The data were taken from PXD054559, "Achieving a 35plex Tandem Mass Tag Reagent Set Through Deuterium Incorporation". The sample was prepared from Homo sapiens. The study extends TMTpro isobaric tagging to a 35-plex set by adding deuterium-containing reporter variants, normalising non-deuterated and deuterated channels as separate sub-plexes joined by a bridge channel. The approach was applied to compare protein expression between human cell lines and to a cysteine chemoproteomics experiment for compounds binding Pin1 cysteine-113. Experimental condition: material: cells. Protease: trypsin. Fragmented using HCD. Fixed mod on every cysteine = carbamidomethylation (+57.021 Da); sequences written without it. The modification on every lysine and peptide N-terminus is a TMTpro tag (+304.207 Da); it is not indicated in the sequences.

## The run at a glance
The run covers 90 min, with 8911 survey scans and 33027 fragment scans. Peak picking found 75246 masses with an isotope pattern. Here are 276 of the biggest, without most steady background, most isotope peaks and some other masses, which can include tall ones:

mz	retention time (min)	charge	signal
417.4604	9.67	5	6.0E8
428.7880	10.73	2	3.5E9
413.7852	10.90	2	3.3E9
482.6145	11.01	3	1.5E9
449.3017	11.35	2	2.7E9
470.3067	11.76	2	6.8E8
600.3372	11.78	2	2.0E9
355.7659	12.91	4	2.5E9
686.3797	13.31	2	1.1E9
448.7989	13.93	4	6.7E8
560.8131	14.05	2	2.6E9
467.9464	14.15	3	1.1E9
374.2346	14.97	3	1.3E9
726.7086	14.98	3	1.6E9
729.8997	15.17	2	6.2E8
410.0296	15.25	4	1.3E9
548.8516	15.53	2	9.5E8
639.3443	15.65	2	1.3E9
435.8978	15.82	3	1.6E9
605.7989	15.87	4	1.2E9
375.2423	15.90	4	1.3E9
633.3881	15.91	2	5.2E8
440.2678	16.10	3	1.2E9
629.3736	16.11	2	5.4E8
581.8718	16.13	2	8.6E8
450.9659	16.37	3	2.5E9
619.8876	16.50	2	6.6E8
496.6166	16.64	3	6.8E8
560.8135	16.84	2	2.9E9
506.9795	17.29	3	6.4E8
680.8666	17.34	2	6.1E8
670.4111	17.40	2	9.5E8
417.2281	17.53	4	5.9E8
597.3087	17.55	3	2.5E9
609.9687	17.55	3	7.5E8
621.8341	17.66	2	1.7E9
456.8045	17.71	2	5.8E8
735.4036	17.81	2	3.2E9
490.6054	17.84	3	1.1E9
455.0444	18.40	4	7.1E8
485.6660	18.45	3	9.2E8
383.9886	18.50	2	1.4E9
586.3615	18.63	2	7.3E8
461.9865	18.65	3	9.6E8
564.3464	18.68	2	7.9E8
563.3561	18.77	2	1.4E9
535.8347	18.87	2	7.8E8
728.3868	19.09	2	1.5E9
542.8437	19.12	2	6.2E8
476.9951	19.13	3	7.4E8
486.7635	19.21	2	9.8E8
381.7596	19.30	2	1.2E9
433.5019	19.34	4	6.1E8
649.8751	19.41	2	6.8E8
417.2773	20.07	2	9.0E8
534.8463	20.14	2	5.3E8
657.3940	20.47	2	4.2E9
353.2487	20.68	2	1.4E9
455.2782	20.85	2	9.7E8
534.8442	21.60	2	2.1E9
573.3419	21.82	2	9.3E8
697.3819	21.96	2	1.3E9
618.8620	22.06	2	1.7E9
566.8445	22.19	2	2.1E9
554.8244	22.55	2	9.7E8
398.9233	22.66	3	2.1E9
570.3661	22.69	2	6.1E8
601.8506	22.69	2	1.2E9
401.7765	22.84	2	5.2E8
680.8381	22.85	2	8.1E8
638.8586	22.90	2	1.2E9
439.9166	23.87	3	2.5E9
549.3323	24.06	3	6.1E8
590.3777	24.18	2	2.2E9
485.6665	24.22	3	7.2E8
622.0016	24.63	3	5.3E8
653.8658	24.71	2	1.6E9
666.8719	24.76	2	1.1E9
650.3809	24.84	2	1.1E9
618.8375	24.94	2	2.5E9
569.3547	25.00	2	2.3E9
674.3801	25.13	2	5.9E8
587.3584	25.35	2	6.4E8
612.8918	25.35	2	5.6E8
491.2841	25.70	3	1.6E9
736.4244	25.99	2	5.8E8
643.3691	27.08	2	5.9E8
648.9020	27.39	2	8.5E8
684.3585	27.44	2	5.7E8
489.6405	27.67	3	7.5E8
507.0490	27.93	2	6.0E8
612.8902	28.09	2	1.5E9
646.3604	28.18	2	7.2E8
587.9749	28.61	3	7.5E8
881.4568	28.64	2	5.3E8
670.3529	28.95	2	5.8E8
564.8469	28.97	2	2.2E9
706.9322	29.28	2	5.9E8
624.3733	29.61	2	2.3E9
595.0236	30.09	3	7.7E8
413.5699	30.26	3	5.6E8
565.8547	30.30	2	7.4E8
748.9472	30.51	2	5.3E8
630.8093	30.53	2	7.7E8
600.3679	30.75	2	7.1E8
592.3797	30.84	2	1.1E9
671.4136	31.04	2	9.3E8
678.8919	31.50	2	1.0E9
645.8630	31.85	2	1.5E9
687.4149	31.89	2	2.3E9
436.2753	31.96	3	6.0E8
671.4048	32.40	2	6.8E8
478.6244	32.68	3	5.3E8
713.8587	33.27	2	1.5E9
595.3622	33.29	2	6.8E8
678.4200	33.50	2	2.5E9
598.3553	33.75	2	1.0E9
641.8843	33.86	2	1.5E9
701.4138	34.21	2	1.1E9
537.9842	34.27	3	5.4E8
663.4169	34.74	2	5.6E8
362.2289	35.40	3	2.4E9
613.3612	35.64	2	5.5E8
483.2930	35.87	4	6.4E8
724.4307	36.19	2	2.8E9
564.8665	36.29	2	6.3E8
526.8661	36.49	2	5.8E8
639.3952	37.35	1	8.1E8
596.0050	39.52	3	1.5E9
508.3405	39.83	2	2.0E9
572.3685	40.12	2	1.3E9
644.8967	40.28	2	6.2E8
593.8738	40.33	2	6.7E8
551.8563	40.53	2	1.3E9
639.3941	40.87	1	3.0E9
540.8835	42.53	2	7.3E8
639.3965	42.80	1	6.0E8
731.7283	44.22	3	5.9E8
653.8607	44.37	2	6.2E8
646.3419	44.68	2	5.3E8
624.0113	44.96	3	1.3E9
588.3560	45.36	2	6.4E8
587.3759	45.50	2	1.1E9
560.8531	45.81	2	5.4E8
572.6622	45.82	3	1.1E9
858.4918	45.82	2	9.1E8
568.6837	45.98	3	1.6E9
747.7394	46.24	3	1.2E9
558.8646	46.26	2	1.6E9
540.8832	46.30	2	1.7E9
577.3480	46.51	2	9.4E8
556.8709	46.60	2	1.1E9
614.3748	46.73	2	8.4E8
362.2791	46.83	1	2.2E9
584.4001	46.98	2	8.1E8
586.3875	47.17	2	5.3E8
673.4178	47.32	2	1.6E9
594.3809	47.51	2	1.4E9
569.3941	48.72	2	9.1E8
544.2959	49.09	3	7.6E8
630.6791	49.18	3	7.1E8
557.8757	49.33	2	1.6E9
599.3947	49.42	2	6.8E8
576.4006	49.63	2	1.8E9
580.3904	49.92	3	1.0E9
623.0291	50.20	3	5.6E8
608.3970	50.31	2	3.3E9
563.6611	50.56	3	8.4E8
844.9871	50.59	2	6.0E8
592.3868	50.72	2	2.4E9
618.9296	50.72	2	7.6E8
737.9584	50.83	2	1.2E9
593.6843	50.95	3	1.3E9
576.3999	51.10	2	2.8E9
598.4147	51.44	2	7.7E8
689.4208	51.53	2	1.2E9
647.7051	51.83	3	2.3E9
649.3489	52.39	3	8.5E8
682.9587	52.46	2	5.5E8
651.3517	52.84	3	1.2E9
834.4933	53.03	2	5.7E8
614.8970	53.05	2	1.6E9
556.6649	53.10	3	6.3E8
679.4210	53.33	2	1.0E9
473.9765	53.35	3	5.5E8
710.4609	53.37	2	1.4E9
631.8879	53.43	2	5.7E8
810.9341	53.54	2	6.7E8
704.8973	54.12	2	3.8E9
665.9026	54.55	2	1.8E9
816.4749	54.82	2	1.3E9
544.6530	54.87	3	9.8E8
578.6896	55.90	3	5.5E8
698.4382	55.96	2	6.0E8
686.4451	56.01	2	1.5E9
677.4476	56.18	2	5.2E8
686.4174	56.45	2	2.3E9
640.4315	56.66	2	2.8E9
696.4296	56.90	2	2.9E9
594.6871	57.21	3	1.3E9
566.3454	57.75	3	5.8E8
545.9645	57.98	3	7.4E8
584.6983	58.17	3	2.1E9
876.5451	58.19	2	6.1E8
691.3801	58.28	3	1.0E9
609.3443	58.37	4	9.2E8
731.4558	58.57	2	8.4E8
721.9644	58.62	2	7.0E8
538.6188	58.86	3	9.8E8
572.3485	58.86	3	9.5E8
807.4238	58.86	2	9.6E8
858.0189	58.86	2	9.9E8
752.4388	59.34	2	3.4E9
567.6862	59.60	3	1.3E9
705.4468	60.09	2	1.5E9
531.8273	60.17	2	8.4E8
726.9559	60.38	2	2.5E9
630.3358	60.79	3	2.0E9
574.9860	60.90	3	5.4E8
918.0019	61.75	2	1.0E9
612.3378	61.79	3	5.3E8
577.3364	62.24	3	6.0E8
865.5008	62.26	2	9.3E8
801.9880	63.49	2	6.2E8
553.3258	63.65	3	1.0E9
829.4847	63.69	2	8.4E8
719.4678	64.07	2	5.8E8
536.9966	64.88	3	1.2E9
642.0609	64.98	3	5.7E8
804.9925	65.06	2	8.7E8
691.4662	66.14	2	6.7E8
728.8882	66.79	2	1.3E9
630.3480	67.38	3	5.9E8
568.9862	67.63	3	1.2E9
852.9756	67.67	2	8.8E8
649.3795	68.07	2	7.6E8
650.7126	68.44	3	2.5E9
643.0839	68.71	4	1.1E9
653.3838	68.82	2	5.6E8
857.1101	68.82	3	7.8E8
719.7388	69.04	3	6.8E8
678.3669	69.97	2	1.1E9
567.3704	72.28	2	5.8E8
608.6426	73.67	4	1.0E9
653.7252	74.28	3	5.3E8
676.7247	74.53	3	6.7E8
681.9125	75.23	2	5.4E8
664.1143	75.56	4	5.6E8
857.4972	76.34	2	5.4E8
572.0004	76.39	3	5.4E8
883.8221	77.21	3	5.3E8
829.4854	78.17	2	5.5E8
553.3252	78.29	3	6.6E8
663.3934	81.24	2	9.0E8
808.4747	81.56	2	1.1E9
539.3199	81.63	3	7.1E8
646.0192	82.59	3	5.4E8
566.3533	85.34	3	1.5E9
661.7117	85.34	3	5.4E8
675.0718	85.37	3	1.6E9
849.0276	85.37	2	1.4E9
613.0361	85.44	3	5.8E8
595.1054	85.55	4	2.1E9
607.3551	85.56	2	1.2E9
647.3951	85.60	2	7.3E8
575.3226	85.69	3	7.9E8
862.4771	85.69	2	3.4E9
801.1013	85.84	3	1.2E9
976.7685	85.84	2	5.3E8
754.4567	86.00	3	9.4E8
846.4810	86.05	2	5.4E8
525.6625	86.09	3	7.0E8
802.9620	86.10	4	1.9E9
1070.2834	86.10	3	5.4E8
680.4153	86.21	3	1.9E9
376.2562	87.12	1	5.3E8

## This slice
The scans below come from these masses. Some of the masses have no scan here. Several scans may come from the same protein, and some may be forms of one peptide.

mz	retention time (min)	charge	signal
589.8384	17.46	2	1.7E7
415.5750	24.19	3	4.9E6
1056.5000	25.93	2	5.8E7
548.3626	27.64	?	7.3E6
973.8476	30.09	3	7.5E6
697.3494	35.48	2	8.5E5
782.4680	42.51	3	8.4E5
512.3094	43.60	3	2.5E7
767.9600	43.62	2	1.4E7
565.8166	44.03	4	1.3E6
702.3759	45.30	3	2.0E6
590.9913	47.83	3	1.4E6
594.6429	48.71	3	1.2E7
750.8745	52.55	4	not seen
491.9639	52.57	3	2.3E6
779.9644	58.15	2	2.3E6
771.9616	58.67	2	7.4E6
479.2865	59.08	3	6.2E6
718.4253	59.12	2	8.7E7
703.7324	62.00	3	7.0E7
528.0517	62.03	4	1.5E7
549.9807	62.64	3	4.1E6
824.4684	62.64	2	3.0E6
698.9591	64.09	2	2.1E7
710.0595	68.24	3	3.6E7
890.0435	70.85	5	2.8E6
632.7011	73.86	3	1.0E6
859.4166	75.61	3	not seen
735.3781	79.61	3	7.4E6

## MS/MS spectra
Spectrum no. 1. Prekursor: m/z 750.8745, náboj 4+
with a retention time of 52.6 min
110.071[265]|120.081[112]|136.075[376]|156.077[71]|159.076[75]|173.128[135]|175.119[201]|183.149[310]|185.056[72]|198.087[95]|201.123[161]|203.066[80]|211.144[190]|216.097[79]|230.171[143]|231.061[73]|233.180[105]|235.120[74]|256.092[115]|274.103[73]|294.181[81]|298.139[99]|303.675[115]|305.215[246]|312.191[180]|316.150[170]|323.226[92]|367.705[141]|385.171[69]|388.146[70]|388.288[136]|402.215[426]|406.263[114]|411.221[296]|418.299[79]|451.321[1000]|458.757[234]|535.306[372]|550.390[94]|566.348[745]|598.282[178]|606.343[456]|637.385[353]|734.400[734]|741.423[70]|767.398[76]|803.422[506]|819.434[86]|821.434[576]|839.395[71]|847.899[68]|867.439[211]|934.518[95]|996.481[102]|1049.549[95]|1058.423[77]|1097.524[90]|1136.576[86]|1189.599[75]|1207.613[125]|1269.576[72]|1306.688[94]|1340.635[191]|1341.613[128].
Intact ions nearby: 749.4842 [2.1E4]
Ranked matches:
#1 TEAQSLDSAVPLTNGDTEDDADK (prob. 99%)
Ions assigned:
  451.321 y1
  566.348 y2
  734.400 b4
  821.434 b5
  803.422 b5-18
  606.343 b3
  535.306 b2
  637.385 y3
  183.149 internal PL-28
  305.215 whole tag
  867.439 y5
  211.144 internal PL
  312.191 internal PLT
  598.282 internal PLTNGD
  316.150 internal SLD
  201.123 internal SL
  367.705 y4-18(2+)
  173.128 internal SL-28
  1207.613 b9
  256.092 internal DSA-18
  406.263 b1
  996.481 y6
  298.139 internal SLD-18
  198.087 internal QS-18
  1049.549 b7
  934.518 b6
  1306.688 b10
  1097.524 y7
  1136.576 b8
  294.181 internal PLT-18
  203.066 internal DS
  216.097 internal QS
  1189.599 b9-18
  159.076 internal SA
  231.061 internal DD
  274.103 internal DSA
  1269.576 y9
  185.056 internal DS-18
  839.395 y13-17(2+)
  388.146 internal TNGD
  847.899 y13(2+)

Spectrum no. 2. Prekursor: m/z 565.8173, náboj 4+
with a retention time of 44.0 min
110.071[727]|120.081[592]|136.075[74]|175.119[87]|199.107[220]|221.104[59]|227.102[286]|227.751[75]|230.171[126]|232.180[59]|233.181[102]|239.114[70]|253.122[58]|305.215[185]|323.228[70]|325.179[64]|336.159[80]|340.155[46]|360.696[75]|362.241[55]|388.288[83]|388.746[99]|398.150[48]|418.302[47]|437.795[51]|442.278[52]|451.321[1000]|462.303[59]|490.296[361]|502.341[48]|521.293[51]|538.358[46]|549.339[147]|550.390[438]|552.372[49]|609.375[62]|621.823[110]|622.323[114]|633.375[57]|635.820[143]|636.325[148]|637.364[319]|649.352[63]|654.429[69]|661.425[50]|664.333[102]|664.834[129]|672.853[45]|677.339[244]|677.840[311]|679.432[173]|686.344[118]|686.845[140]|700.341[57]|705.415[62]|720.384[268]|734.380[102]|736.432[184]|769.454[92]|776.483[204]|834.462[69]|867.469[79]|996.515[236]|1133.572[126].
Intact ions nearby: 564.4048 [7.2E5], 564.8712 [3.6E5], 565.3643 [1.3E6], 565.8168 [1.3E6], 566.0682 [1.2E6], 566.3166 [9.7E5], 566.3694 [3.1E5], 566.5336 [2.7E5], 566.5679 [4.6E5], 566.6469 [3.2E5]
Ranked matches:
#1 GQFVMEHHTLPEVK (prob. 99%)
Ions assigned:
  451.321 y1
  110.071 Imm-H
  120.081 Imm-F
  550.390 y2
  490.296 b2
  637.364 b3
  677.840 b9-18(2+) iso1
  227.102 internal PE
  677.339 b9-18(2+)
  996.515 b6
  199.107 internal PE-28
  776.483 y4
  305.215 whole tag
  736.432 b4
  679.432 y3
  636.325 b8(2+) iso1
  635.820 b8(2+)
  686.845 b9(2+) iso1
  1133.572 b7
  686.344 b9(2+)
  734.380 b10-17(2+)
  388.746 y4(2+)
  867.469 b5
  239.114 internal HT
  462.303 a2
  221.104 internal HT-18
  661.425 y3-18
  398.150 internal MEH

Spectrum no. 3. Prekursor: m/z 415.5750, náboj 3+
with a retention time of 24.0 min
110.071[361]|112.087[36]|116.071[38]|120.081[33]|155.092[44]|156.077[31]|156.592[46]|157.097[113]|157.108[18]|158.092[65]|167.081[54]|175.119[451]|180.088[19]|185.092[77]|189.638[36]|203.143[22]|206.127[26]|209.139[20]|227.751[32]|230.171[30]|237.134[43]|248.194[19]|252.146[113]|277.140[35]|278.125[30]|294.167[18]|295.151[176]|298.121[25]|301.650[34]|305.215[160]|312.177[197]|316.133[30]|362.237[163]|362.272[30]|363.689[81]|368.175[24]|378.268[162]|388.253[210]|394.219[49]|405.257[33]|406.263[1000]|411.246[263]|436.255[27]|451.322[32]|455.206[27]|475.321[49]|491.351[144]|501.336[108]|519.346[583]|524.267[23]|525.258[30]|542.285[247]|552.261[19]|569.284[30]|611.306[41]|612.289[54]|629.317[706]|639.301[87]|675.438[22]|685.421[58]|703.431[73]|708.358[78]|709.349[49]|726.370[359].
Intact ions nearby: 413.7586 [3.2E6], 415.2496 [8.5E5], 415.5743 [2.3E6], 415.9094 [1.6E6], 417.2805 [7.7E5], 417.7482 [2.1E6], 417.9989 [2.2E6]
Ranked matches:
#1 TLPSMVHR (prob. 99%)
Ions assigned:
  406.263 b1
  629.317 y5
  519.346 b2
  175.119 y1
  110.071 Imm-H
  726.370 y6
  411.246 y3
  542.285 y4
  312.177 y2
  295.151 y2-17
  378.268 a1
  305.215 whole tag
  491.351 a2
  157.097 internal PS-28
  501.336 b2-18
  363.689 y6(2+)
  708.358 y6-18
  185.092 internal PS
  703.431 b4
  158.092 y1-17
  685.421 b4-18
  167.081 internal PS-18
  612.289 y5-17
  394.219 y3-17
  709.349 y6-17
  156.592 y2(2+)
  237.134 internal VH
  611.306 y5-18
  112.087 Imm-R-17
  525.258 y4-17
  316.133 internal PSM
  455.206 internal SMVH
  206.127 y3(2+)
  298.121 internal PSM-18
  368.175 internal MVH
  675.438 a4
  209.139 internal VH-28
  552.261 internal PSMVH
  157.108 y1-18
  294.167 y2-18

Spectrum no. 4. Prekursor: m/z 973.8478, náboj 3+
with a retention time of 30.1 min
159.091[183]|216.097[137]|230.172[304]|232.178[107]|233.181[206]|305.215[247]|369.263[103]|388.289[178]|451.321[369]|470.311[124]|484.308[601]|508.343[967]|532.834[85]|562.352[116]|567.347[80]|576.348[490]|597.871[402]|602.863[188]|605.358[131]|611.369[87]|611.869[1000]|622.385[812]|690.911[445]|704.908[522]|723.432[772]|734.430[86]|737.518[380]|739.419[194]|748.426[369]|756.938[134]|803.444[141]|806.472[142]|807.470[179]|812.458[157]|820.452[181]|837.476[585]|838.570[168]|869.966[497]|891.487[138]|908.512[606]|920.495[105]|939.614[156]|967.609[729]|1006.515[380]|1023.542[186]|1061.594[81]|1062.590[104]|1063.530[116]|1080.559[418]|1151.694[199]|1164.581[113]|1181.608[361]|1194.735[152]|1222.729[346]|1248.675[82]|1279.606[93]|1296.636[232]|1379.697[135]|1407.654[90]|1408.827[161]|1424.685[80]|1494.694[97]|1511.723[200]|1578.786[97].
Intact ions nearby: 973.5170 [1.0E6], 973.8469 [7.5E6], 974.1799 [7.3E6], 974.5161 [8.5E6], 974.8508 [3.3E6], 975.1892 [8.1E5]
Ranked matches:
#1 KTEPSAWSQDTGDANTNGK (prob. 99%)
Ions assigned:
  611.869 b6(2+)
  508.343 y2
  622.385 y3
  723.432 y4
  967.609 b3
  908.512 y6
  484.308 b3(2+)
  837.476 y5
  704.908 b7(2+)
  869.966 b10(2+)
  576.348 b5(2+)
  1080.559 y8
  737.518 b1
  1006.515 b13(2+)
  451.321 y1
  748.426 b8(2+)
  1181.608 y9
  1222.729 b6
  305.215 whole tag
  1296.636 y10
  1511.723 y12
  1151.694 b5
  739.419 b8-18(2+)
  602.863 b6-18(2+)
  1023.542 y7
  159.091 Imm-W
  820.452 y5-17
  838.570 b2
  812.458 b9(2+)
  939.614 a3
  1194.735 a6
  803.444 b9-18(2+)
  891.487 y6-17
  216.097 internal SQ
  605.358 y3-17
  1063.530 y8-17
  1164.581 y9-17
  920.495 b11(2+)
  369.263 b1(2+)
  1494.694 y12-17
  1279.606 y10-17
  532.834 b4(2+)
  567.347 b5-18(2+)
  1424.685 y11

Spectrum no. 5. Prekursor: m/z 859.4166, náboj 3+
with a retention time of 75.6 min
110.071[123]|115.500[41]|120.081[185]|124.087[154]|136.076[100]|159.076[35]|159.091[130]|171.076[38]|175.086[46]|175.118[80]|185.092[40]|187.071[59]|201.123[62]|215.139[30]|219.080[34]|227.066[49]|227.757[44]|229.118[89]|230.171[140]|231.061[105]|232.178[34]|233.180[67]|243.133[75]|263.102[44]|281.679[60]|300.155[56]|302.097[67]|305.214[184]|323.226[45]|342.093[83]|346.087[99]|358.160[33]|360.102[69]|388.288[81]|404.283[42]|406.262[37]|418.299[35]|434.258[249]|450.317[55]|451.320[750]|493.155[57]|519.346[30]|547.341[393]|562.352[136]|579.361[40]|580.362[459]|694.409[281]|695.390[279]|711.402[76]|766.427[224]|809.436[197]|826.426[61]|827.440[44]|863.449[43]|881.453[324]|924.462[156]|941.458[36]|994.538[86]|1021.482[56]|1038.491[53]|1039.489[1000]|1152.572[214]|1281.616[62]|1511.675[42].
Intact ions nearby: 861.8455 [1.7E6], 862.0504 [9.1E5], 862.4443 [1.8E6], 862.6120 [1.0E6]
Ranked matches:
#1 EIFDDDLEDDALDADEK (prob. 99%)
Ions assigned:
  1039.489 b6
  451.320 y1
  580.362 y2
  547.341 b2
  881.453 y5
  694.409 b3
  695.390 y3
  434.258 b1
  766.427 y4
  1152.572 b7
  809.436 b4
  120.081 Imm-F
  305.214 whole tag
  924.462 b5
  562.352 y2-18
  231.061 internal DD
  346.087 internal DDD
  229.118 internal DL
  994.538 y6
  342.093 internal EDD-18
  243.133 internal LE
  360.102 internal EDD
  302.097 internal DDA
  201.123 internal DL-28
  1281.616 b8
  281.679 y2-18(2+)
  187.071 internal DA
  493.155 internal FDDD
  300.155 internal DAL
  1021.482 b6-18
  263.102 internal FD
  863.449 y5-18
  1511.675 b10
  406.262 a1
  159.076 internal DA-28
  358.160 internal DLE
  215.139 internal LE-28
  519.346 a2

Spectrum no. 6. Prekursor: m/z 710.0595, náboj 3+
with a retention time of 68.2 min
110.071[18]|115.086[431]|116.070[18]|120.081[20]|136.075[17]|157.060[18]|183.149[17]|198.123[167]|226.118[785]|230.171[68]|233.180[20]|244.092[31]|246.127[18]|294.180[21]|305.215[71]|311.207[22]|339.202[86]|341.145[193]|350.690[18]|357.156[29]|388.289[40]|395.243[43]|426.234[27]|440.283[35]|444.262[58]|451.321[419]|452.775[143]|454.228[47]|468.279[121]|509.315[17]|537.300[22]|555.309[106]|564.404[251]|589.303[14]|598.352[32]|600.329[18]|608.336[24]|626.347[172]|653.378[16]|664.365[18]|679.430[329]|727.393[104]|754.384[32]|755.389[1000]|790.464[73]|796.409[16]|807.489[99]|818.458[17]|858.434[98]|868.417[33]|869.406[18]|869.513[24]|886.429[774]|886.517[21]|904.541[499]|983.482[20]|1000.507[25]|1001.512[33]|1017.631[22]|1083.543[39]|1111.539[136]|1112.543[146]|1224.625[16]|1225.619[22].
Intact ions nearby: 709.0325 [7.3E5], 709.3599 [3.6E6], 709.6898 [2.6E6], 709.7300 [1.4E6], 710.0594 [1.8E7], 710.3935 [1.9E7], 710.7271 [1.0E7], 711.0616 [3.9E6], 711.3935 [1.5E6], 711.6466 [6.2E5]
Ranked matches:
#1 YSAEMPQLPQDLK (prob. 99%)
Ions assigned:
  755.389 b4
  226.118 internal PQ
  886.429 b5
  904.541 y5
  451.321 y1
  679.430 y3
  564.404 y2
  341.145 internal PQD
  626.347 b3
  198.123 internal PQ-28
  1112.543 b7 iso1
  452.775 y5(2+)
  1111.539 b7
  468.279 b1
  555.309 b2
  727.393 a4
  807.489 y4
  858.434 a5
  339.202 internal PQL
  790.464 y4-17
  305.215 whole tag
  444.262 y5-17(2+)
  454.228 internal LPQD
  395.243 y4-18(2+)
  1083.543 a7
  440.283 a1
  868.417 b5-18
  598.352 a3
  244.092 internal QD
  357.156 internal MPQ
  608.336 b3-18
  1225.619 b8 iso1
  1017.631 y6
  537.300 b2-18
  983.482 b6
  509.315 y6(2+)
  136.075 Imm-Y
  1224.625 b8

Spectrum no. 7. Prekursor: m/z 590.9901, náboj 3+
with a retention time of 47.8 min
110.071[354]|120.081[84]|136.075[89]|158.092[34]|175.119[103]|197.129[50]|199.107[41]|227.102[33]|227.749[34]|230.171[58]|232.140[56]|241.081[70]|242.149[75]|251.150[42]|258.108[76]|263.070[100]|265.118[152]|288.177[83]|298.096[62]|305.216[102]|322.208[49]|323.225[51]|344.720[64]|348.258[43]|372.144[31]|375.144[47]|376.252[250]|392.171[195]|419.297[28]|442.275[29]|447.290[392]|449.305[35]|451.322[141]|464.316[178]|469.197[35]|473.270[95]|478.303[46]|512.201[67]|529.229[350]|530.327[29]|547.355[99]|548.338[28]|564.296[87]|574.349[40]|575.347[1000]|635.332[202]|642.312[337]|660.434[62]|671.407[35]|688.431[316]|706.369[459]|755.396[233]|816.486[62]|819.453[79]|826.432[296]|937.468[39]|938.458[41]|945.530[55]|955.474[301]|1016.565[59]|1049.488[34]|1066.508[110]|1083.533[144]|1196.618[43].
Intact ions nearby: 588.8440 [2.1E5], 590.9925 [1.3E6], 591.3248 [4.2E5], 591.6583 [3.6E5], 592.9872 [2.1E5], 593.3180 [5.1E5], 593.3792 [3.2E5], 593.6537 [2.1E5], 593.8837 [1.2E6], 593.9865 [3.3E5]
Ranked matches:
#1 AAQLQEALLHCGR (prob. 99%)
Ions assigned:
  575.347 b3
  447.290 b2
  110.071 Imm-H
  529.229 y4
  642.312 y5
  688.431 b4
  955.474 y8
  826.432 y7
  376.252 b1
  755.396 y6
  392.171 y3
  265.118 y4(2+)
  1083.533 y9
  1066.508 y9-17
  175.119 y1
  305.216 whole tag
  547.355 a3
  258.108 internal QE
  242.149 internal QL
  512.201 y4-17
  816.486 b5
  660.434 a4
  298.096 internal HC
  1016.565 b7
  232.140 y2
  945.530 b6
  375.144 y3-17
  1196.618 y10
  348.258 a1
  251.150 internal LH
  938.458 y8-17
  937.468 y8-18
  671.407 b4-17
  158.092 y1-17
  419.297 a2

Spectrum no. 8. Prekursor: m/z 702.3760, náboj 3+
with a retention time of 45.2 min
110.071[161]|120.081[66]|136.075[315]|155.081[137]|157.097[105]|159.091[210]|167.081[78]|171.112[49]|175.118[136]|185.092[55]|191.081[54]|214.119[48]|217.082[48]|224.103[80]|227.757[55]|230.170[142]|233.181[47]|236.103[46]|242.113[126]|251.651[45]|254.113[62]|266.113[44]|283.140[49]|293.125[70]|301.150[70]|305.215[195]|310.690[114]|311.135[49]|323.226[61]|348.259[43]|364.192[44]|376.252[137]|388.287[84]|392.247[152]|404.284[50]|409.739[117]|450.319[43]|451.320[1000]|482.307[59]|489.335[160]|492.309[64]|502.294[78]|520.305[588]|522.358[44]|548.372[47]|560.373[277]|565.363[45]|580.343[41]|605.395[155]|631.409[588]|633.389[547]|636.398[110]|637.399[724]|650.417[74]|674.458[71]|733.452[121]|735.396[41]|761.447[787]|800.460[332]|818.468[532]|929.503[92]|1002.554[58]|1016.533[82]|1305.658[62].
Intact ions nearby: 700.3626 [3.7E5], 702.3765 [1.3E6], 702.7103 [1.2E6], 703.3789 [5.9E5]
Ranked matches:
#1 SQLQGPSSSEYWK (prob. 99%)
Ions assigned:
  451.320 y1
  761.447 b4
  637.399 y2
  520.305 b2
  633.389 b3
  818.468 b5
  800.460 y3
  136.075 Imm-Y
  159.091 Imm-W
  305.215 whole tag
  605.395 a3
  392.247 b1
  155.081 internal GP
  242.113 internal GPS
  733.452 a4
  310.690 y2-17(2+)
  157.097 internal PS-28
  929.503 y4
  1016.533 y5
  224.103 internal GPS-18
  167.081 internal PS-18
  502.294 b2-18
  492.309 a2
  1305.658 b10
  1002.554 b7
  185.092 internal PS
  283.140 internal QGP
  217.082 internal SE

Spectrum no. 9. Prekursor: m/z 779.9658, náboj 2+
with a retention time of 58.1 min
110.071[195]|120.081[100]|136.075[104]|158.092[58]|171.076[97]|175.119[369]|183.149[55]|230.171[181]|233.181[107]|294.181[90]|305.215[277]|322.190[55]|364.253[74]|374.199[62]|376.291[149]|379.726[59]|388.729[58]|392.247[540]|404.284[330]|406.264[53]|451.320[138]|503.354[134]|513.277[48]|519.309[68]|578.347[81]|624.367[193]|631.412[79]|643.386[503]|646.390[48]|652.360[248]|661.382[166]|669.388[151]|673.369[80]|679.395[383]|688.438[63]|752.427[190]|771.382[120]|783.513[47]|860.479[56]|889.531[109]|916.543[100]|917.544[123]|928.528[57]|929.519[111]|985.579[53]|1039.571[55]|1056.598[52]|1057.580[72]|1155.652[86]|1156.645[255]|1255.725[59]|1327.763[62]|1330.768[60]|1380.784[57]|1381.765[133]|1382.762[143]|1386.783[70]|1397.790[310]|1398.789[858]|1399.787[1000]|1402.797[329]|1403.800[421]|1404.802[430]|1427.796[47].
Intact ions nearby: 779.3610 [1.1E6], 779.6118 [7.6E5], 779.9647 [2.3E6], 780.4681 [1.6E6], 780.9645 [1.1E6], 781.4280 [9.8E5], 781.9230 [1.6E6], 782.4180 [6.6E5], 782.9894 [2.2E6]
Ranked matches:
#1 VVQGIDLNQIR (prob. 99%)
Ions assigned:
  643.386 y5
  175.119 y1
  404.284 b1
  305.215 whole tag
  376.291 a1
  503.354 b2
  916.543 b6
  1155.652 y10
  631.412 b3
  688.438 b4
  158.092 y1-17
  928.528 y8
  1039.571 y9-17
  1056.598 y9
  513.277 y4-17
  783.513 b5-18

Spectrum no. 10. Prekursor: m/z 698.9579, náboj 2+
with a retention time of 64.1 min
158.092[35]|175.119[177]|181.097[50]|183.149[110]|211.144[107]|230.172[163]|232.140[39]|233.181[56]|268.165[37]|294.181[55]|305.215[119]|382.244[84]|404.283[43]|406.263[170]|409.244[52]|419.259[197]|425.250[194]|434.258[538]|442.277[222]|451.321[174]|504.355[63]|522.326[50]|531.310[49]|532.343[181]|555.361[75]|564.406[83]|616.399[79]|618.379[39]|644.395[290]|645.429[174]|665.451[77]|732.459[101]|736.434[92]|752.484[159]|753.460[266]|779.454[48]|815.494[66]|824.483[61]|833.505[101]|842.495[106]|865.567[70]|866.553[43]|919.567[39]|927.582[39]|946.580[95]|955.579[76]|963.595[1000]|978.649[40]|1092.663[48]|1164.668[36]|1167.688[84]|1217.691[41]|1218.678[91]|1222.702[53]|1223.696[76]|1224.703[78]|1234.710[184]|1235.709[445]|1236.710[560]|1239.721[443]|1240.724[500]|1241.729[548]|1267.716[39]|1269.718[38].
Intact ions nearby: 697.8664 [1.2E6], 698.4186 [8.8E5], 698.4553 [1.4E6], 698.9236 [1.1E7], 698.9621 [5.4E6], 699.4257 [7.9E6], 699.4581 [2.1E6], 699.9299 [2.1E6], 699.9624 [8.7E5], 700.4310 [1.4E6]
Ranked matches:
#1 NLISTLK (prob. 50%)
#2 NIISTLK (prob. 30%)
#3 NLLSTLK (prob. 20%)
The I/L forms fit the peaks equally well.
Ions assigned (best match):
  419.259 b1
  532.343 b2
  451.321 y1
  645.429 b3
  752.484 y4
  305.215 whole tag
  833.505 b5
  732.459 b4
  946.580 b6
  564.406 y2
  665.451 y3
  865.567 y5
  815.494 b5-18
  504.355 a2
  978.649 y6

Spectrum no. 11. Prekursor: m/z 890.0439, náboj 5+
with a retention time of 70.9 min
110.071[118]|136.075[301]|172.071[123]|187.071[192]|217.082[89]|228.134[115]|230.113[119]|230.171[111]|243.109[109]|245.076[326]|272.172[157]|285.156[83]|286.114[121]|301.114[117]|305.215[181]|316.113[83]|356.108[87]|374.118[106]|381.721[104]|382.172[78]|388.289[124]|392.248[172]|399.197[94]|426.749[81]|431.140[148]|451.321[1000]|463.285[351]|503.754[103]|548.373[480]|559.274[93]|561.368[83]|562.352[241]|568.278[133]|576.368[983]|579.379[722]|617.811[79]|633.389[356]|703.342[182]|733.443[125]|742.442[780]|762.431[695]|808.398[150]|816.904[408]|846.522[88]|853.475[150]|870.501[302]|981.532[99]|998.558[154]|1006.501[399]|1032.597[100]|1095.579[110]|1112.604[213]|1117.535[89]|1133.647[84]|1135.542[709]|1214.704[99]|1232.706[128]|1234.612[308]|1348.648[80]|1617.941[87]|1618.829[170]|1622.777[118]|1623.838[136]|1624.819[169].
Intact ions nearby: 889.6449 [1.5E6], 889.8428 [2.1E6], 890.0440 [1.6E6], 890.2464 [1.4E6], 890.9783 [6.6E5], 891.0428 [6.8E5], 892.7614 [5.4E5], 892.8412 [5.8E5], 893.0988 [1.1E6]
Ranked matches:
#1 SAIGEEDEVNGNLLETDVDGQVGTTQENLNQQYQK with an M+2 precursor (prob. 75%)
#2 SAIGEEDEVNGNLLETDVDGQVGTTQEN[+0.9840]LNQQYQK with an M+1 precursor (prob. 10%)
Deamidation and a 13C precursor both add about 1 Da.
Ions assigned (best match):
  451.321 y1
  576.368 b3
  742.442 y3
  579.379 y2
  1135.542 b8
  762.431 b5
  548.373 a3
  1006.501 b7
  633.389 b4
  463.285 b2
  245.076 internal ED
  1234.612 b9
  870.501 y4
  136.075 Imm-Y
  562.352 y2-17
  1112.604 y6
  187.071 internal GE
  305.215 whole tag
  392.248 b1
  998.558 y5
  853.475 y4-17
  431.140 internal GEED
  172.071 internal NG
  286.114 internal NGN
  230.113 internal TQ
  301.114 internal DGQ
  228.134 internal NL
  1095.579 y6-17
  243.109 internal NQ
  374.118 internal EED
  981.532 y5-17
  399.197 internal NGNL
  1117.535 b8-18
  217.082 internal TD
  356.108 internal EED-18
  561.368 y2-18
  285.156 internal GNL
  316.113 internal GEE
  1348.648 b10

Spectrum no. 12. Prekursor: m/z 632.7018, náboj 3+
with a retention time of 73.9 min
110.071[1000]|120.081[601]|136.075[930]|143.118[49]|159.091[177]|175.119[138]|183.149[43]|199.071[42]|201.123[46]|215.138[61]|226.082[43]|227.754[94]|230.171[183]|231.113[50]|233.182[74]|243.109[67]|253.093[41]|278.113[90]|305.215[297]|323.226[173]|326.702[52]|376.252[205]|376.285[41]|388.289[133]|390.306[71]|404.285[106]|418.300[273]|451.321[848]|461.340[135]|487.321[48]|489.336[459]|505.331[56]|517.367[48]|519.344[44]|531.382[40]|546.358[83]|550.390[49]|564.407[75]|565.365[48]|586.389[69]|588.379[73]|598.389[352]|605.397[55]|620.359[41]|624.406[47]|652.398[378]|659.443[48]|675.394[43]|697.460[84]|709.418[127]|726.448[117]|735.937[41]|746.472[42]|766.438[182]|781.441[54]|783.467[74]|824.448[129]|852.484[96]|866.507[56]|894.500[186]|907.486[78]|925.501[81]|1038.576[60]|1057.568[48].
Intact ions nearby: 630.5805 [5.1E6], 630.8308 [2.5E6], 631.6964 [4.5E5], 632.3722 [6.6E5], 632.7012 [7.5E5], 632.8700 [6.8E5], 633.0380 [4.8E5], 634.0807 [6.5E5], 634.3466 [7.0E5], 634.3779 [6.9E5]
Ranked matches:
#1 ALYNQYLQFK (prob. 99%)
Ions assigned:
  136.075 Imm-Y
  451.321 y1
  120.081 Imm-F
  489.336 b2
  652.398 b3
  598.389 y2
  305.215 whole tag
  376.252 b1
  894.500 b5
  766.438 b4
  461.340 a2
  709.418 y3-17
  726.448 y3
  278.113 internal YN
  243.109 internal NQ
  866.507 a5
  1057.568 b6
  624.406 a3

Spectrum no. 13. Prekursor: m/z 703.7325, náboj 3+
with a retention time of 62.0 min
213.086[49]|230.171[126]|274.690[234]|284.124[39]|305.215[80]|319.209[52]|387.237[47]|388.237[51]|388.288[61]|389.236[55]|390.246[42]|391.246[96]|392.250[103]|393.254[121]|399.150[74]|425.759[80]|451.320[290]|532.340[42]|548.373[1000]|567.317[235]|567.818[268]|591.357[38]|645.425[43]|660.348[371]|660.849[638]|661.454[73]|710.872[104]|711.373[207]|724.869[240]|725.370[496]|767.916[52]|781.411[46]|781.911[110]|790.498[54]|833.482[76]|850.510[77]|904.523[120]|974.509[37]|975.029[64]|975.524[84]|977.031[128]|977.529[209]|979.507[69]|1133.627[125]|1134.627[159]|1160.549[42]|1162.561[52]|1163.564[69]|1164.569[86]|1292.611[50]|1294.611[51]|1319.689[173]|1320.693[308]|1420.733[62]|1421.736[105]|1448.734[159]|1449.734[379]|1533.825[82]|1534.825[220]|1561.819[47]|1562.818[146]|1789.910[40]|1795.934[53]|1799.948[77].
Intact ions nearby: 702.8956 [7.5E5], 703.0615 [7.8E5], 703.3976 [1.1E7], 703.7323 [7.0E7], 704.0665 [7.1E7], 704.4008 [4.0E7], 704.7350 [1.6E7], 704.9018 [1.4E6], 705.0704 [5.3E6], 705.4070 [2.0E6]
Ranked matches:
#1 FRLEAPDADELPK (prob. 99%)
Ions assigned:
  548.373 y2
  660.348 b9(2+)
  451.320 y1
  567.818 b7(2+) iso1
  724.869 b10(2+)
  567.317 b7(2+)
  274.690 y2(2+)
  1319.689 b9
  1448.734 b10
  1134.627 b7 iso1
  1133.627 b7
  904.523 b5-17
  1421.736 a10 iso1
  1533.825 a11
  425.759 b4(2+)
  305.215 whole tag
  850.510 b4
  833.482 b4-17
  399.150 internal PDAD
  661.454 y3
  1420.733 a10
  790.498 y4
  1561.819 b11
  387.237 y4-17(2+)
  781.411 b11(2+)
  284.124 internal APD
  591.357 b2-17

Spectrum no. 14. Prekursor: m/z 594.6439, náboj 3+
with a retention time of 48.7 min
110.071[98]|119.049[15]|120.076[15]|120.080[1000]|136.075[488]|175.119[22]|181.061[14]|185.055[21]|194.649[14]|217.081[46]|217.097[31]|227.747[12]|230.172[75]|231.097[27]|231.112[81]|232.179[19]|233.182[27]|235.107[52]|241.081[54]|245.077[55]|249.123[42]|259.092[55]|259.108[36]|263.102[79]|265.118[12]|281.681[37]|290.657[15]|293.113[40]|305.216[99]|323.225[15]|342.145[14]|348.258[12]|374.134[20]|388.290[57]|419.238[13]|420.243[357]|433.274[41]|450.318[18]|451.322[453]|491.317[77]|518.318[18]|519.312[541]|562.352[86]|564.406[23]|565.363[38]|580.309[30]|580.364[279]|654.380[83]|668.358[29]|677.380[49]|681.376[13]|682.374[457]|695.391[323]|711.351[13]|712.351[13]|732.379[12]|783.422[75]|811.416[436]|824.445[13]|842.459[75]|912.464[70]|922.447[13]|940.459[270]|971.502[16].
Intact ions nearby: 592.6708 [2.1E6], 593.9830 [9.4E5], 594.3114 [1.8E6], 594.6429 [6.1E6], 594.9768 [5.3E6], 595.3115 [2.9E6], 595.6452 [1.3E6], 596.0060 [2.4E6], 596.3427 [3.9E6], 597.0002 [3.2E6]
Ranked matches:
#1 DVYEEFDEK (prob. 99%)
Ions assigned:
  120.080 Imm-F
  519.312 b2
  136.075 Imm-Y
  682.374 b3
  451.322 y1
  811.416 b4
  420.243 b1
  695.391 y3
  580.364 y2
  940.459 b5
  305.216 whole tag
  562.352 y2-18
  654.380 a3
  263.102 internal FD
  491.317 a2
  842.459 y4
  783.422 a4
  912.464 a5
  245.077 internal DE
  259.092 internal EE
  241.081 internal EE-18
  235.107 internal FD-28
  677.380 y3-18
  217.081 internal DE-28
  293.113 internal YE
  281.681 y2-18(2+)
  231.097 internal EE-28
  971.502 y5
  824.445 y4-18
  922.447 b5-18
  265.118 internal YE-28

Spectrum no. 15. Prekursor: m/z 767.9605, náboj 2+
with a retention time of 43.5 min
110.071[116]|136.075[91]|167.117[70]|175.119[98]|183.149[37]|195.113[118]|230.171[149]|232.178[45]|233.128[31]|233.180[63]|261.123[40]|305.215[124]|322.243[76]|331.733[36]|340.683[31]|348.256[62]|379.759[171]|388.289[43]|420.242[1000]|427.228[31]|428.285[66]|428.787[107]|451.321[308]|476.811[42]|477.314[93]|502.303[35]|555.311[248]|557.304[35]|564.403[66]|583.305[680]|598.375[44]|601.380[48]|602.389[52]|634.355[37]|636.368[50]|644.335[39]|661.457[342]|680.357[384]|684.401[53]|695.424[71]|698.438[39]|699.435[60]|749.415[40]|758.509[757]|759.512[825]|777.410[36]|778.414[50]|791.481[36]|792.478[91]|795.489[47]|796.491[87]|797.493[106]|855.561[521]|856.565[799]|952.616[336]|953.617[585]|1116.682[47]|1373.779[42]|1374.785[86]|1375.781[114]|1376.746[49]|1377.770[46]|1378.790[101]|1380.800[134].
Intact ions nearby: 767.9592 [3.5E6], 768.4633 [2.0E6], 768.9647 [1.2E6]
Ranked matches:
#1 DYPPPPLK (prob. 99%)
Ions assigned:
  420.242 b1
  758.509 y4
  583.305 b2
  855.561 y5
  680.357 b3
  661.457 y3
  952.616 y6
  451.321 y1
  555.311 a2
  379.759 y4(2+)
  305.215 whole tag
  195.113 internal PP
  136.075 Imm-Y
  167.117 internal PP-28
  428.285 y5(2+)
  564.403 y2
  476.811 y6(2+)
  749.415 a4
  261.123 internal YP
  777.410 b4
  502.303 internal PPPPL
  233.128 internal YP-28

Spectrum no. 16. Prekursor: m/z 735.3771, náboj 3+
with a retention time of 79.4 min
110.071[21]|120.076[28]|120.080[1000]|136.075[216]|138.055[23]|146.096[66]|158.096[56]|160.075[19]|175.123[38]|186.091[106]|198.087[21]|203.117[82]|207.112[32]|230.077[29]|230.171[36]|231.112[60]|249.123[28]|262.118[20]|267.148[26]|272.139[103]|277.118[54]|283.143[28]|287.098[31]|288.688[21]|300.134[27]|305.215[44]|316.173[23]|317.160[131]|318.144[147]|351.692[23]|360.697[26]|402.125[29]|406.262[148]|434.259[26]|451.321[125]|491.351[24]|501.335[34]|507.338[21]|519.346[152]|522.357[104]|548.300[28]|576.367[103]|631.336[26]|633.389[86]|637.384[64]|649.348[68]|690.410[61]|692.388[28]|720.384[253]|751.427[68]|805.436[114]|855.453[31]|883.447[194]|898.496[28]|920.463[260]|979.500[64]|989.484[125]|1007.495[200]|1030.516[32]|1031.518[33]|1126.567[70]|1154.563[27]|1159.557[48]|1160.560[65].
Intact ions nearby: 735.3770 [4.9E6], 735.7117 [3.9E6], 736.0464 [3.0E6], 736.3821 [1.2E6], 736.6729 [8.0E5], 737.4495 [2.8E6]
Ranked matches:
#1 ENTAYFEFFNDAK (prob. 99%)
Ions assigned:
  120.080 Imm-F
  720.384 b4
  136.075 Imm-Y
  883.447 b5
  406.262 a1
  451.321 y1
  522.357 y2
  751.427 y4
  649.348 b3
  1160.560 b7 iso1
  637.384 y3
  277.118 internal FE
  1159.557 b7
  305.215 whole tag
  1031.518 b6 iso1
  1030.516 b6
  855.453 a5
  230.077 internal ND
  692.388 a4
  548.300 b2
  249.123 internal FE-28
  898.496 y5
  631.336 b3-18
  434.259 b1
  262.118 internal FN

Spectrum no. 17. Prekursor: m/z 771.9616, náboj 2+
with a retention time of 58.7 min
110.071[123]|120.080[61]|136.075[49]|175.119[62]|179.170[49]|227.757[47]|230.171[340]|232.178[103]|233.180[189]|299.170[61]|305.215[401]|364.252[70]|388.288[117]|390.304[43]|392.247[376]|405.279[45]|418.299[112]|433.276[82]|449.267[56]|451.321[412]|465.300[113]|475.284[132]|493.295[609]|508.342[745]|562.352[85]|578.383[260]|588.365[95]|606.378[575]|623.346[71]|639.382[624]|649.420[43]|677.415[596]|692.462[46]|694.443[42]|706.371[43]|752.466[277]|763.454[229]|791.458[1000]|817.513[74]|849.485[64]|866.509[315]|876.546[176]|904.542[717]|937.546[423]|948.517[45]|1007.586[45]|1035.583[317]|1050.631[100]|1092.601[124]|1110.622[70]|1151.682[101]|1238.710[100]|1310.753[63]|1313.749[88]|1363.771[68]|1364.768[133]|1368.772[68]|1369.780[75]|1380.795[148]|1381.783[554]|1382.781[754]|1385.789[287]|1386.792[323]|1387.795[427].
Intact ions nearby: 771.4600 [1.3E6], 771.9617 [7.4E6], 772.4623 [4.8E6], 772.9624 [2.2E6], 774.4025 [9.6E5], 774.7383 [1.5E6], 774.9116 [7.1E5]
Ranked matches:
#1 STIANLMGK (prob. 99%)
Ions assigned:
  791.458 b5
  508.342 y2
  904.542 b6
  639.382 y3
  493.295 b2
  677.415 b4
  606.378 b3
  937.546 y6
  451.321 y1
  305.215 whole tag
  392.247 b1
  1035.583 b7
  866.509 y5
  752.466 y4
  578.383 a3
  763.454 prec-17(2+)
  876.546 a6
  475.284 b2-18
  1092.601 b8
  465.300 a2
  1151.682 y8
  1050.631 y7
  588.365 b3-18
  364.252 a1
  849.485 y5-17
  299.170 internal IAN
  1007.586 a7
  649.420 a4

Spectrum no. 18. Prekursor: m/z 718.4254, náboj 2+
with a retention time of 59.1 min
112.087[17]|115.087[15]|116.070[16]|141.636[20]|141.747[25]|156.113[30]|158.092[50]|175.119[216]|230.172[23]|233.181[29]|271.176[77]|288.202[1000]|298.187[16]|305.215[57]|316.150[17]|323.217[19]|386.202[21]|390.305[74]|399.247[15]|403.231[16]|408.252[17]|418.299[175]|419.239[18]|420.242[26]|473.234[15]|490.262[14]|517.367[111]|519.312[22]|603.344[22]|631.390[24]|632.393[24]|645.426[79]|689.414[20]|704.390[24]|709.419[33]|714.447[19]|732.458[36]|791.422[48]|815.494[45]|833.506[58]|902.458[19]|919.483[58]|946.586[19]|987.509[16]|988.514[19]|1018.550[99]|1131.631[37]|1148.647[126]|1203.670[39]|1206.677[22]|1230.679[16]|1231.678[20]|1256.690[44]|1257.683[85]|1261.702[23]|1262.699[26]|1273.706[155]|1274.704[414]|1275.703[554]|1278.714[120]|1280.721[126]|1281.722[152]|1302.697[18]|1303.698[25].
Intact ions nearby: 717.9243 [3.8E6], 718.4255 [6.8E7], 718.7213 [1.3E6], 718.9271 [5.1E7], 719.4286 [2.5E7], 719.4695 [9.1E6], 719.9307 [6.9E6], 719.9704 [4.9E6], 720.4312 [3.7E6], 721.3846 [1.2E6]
Ranked matches:
#1 LVQSTLSDLR (prob. 99%)
Ions assigned:
  288.202 y2
  175.119 y1
  418.299 b1
  1148.647 b8
  517.367 b2
  1018.550 y9
  645.426 b3
  271.176 y2-17
  390.305 a1
  919.483 y8
  833.506 b5
  305.215 whole tag
  158.092 y1-17
  791.422 y7
  815.494 b5-18
  1131.631 b8-17
  732.458 b4
  709.419 prec-18(2+)
  704.390 y6
  603.344 y5
  386.202 y3-17
  714.447 b4-18
  946.586 b6
  902.458 y8-17
  112.087 Imm-R-17
  316.150 internal LSD
  403.231 y3
  473.234 y4-17
  490.262 y4

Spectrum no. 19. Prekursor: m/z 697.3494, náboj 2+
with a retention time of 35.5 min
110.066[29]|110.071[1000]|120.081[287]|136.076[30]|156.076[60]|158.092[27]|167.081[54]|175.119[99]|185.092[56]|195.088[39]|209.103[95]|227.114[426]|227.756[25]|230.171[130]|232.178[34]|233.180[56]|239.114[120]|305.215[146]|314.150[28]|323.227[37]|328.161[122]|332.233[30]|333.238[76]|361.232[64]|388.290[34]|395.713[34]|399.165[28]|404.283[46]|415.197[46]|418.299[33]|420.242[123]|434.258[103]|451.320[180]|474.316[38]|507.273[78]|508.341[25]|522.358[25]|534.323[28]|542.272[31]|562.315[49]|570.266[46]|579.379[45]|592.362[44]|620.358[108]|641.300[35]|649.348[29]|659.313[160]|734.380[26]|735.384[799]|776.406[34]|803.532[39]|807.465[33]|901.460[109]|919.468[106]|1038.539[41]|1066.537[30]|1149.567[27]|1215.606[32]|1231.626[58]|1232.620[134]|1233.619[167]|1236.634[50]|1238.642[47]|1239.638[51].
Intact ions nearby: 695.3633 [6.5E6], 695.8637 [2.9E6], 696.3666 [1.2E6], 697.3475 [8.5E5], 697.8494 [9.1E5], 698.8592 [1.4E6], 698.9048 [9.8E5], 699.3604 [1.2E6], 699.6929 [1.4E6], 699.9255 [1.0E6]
Ranked matches:
#1 DSLDPSFTHA (prob. 99%)
Ions assigned:
  110.071 Imm-H
  735.384 b4
  227.114 y2
  120.081 Imm-F
  659.313 y6
  305.215 whole tag
  420.242 b1
  328.161 y3
  239.114 internal TH
  901.460 b6-18
  620.358 b3
  919.468 b6
  209.103 y2-18
  507.273 b2
  185.092 internal PS
  167.081 internal PS-18
  570.266 internal PSFTH
  592.362 a3
  1038.539 a7
  641.300 y6-18
  1066.537 b7
  1149.567 b8-18

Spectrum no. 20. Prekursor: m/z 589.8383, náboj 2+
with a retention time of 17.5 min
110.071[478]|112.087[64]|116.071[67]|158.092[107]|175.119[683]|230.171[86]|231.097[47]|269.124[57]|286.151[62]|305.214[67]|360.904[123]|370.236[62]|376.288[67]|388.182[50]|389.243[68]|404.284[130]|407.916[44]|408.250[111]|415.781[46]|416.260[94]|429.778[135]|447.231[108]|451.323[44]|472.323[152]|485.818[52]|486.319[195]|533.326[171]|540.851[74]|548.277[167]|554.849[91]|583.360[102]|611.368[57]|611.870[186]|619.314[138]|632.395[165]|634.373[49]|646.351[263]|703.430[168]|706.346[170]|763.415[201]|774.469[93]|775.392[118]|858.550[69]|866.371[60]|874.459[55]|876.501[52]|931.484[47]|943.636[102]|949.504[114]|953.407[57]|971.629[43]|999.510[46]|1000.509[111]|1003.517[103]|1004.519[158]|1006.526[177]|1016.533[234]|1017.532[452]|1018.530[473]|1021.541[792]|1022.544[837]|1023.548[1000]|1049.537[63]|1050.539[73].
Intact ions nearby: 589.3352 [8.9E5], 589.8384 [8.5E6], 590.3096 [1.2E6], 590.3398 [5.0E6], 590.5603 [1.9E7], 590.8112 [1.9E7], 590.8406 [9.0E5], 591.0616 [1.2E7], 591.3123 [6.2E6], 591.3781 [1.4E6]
Ranked matches:
#1 VETEIQR (prob. 65%)
#2 VEVAATER (prob. 10%)
More than one sequence is compatible with the scan.
Ions assigned (best match):
  175.119 y1
  646.351 y5
  763.415 b4
  533.326 b2
  404.284 b1
  775.392 y6
  158.092 y1-17
  416.260 y3
  305.214 whole tag
  376.288 a1
  112.087 Imm-R-17
  286.151 y2-17
  876.501 b5
  634.373 b3

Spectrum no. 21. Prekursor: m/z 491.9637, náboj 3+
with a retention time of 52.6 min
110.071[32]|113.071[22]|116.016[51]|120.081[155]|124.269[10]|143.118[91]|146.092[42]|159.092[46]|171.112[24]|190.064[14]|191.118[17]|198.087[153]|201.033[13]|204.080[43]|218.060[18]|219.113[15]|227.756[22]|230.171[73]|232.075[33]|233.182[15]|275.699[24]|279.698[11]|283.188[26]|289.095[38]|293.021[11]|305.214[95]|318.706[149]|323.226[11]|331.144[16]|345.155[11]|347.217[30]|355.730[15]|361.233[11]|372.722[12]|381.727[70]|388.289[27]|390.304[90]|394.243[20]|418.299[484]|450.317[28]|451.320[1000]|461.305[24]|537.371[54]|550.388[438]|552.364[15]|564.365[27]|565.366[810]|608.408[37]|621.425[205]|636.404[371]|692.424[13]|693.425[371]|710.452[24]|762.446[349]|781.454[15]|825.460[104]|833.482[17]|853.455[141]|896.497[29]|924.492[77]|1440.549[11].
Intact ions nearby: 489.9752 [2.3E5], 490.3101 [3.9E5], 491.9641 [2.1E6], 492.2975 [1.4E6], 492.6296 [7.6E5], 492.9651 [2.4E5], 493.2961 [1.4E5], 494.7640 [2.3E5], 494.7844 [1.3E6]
Ranked matches:
#1 LFAGCAVK (prob. 99%)
Ions assigned:
  451.320 y1
  565.366 b2
  418.299 b1
  550.388 y2
  636.404 b3
  693.425 b4
  621.425 y3
  120.081 Imm-F
  853.455 b5
  825.460 a5
  305.214 whole tag
  143.118 internal AV-28
  390.304 a1
  924.492 b6
  537.371 a2
  204.080 internal CA-28
  289.095 internal AGC
  608.408 a3
  232.075 internal CA
  896.497 a6
  275.699 y2(2+)
  171.112 internal AV
  218.060 internal GC
  191.118 internal FA-28
  331.144 internal CAV
  781.454 y4
  219.113 internal FA
  190.064 internal GC-28

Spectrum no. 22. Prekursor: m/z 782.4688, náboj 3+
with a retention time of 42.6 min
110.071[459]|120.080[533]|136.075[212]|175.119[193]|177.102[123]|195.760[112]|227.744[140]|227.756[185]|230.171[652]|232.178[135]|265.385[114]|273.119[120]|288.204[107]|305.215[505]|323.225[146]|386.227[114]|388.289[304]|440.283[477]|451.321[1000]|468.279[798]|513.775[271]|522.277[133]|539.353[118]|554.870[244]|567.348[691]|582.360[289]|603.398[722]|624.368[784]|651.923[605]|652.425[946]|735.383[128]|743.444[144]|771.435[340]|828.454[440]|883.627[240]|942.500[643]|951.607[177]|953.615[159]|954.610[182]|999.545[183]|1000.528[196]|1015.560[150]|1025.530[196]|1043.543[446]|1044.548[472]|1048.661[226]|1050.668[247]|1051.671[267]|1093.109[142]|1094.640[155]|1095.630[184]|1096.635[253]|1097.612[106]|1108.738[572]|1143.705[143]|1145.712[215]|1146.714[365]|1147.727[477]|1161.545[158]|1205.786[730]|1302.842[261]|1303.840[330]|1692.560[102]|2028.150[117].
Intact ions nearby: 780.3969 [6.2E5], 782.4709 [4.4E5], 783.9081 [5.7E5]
Ranked matches:
#1 YVGFGNTPPPQKK (prob. 99%)
Ions assigned:
  451.321 y1
  652.425 y6(2+) iso1
  468.279 b1
  624.368 b3
  1205.786 y5
  603.398 y5(2+)
  567.348 b2
  942.500 b6
  651.923 y6(2+)
  1108.738 y4
  120.080 Imm-F
  305.215 whole tag
  440.283 a1
  1044.548 b7 iso1
  1043.543 b7
  828.454 b5
  771.435 b4
  1303.840 y6 iso1
  1302.842 y6
  554.870 y4(2+)
  883.627 y2
  136.075 Imm-Y
  1025.530 b7-18
  1015.560 a7
  743.444 a4
  273.119 internal GNT
  539.353 a2

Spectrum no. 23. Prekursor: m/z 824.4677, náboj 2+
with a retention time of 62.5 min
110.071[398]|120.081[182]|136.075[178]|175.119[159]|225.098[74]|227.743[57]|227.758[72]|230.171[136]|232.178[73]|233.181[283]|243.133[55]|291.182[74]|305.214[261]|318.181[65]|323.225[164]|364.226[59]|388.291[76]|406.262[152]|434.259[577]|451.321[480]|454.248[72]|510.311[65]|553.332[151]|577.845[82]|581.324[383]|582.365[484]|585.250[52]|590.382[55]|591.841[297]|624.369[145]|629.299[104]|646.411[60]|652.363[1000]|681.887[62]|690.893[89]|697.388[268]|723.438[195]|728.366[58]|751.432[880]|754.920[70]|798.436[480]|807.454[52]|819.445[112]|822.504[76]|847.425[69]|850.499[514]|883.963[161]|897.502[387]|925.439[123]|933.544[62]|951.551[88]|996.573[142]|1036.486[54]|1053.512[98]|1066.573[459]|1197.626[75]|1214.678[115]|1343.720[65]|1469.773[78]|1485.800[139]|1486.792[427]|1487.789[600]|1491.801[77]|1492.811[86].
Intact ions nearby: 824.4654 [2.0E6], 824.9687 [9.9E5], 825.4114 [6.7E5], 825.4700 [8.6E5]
Ranked matches:
#1 EFAVVTDMK (prob. 99%)
Ions assigned:
  652.363 b3
  751.432 b4
  434.259 b1
  850.499 b5
  582.365 y2
  451.321 y1
  798.436 y4
  1066.573 b7
  897.502 y5
  581.324 b2
  697.388 y3
  305.214 whole tag
  723.438 a4
  120.081 Imm-F
  406.262 a1
  553.332 a2
  624.369 a3
  996.573 y6
  1214.678 y8
  951.551 b6
  822.504 a5
  1197.626 b8
  318.181 internal FAV
  933.544 b6-18

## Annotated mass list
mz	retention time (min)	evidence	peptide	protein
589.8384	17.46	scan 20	VETEIQR (uncertain)	-
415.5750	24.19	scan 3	TLPSMVHR	ARFGAP1
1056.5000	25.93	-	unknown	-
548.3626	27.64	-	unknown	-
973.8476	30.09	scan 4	KTEPSAWSQDTGDANTNGK	MTDH
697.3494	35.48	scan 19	DSLDPSFTHA	KHDRBS1 (or a close relative)
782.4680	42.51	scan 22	YVGFGNTPPPQKK	ARFGAP1
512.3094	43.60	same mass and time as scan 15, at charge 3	DYPPPPLK	RBM6
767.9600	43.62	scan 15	DYPPPPLK	RBM6
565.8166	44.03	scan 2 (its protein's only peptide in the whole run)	GQFVMEHHTLPEVK	FRAS1 (rests on one peptide)
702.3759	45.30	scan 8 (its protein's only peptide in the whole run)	SQLQGPSSSEYWK	CUX1 (rests on one peptide)
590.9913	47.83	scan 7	AAQLQEALLHCGR	DST
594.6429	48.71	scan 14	DVYEEFDEK	POLA1
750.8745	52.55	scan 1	TEAQSLDSAVPLTNGDTEDDADK	ANKRD10
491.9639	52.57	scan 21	LFAGCAVK	POLA1
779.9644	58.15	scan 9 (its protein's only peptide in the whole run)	VVQGIDLNQIR	FGGY (rests on one peptide)
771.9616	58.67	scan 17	STIANLMGK	DST
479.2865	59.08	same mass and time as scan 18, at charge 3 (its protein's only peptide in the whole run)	LVQSTLSDLR	SRXN1 (rests on one peptide)
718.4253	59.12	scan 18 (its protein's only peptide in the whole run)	LVQSTLSDLR	SRXN1 (rests on one peptide)
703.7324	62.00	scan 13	FRLEAPDADELPK	ACO2
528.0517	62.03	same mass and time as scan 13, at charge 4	FRLEAPDADELPK	ACO2
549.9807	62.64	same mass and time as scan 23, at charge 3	EFAVVTDMK	ANKRD10
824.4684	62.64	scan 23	EFAVVTDMK	ANKRD10
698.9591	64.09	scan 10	NLISTLK (I or L uncertain)	DST (or a close relative)
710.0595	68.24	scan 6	YSAEMPQLPQDLK	POLA1
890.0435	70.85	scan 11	SAIGEEDEVNGNLLETDVDGQVGTTQENLNQQYQK with an M+2 precursor (uncertain)	DST
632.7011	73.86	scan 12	ALYNQYLQFK	DST
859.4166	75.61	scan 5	EIFDDDLEDDALDADEK	POLA1
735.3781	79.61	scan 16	ENTAYFEFFNDAK	DST

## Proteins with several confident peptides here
- Scans 1 and 23: 2 peptides of Ankyrin repeat domain-containing protein 10 (ANKRD10, Q9NXR5). These scans cover residues 229-251 and 257-265 of its 420 residues.
- Scans 3 and 22: 2 peptides of ADP-ribosylation factor GTPase-activating protein 1 (ARFGAP1, Q8N6T3). These scans cover residues 141-148 and 183-195 of its 406 residues.
- Scans 5, 6, 14 and 21: 4 peptides of DNA polymerase alpha catalytic subunit (POLA1, P09884). These scans cover residues 93-109, 412-420, 457-469 and 1454-1461 of its 1462 residues.
- Scans 7, 10, 11, 12, 16 and 17: 6 peptides of Dystonin (DST, Q03001). These scans cover residues 308-317, 803-815, 862-870, 1210-1216, 3818-3852 and 5384-5396 of its 7570 residues. 1 of the peptides could also come from a close relative.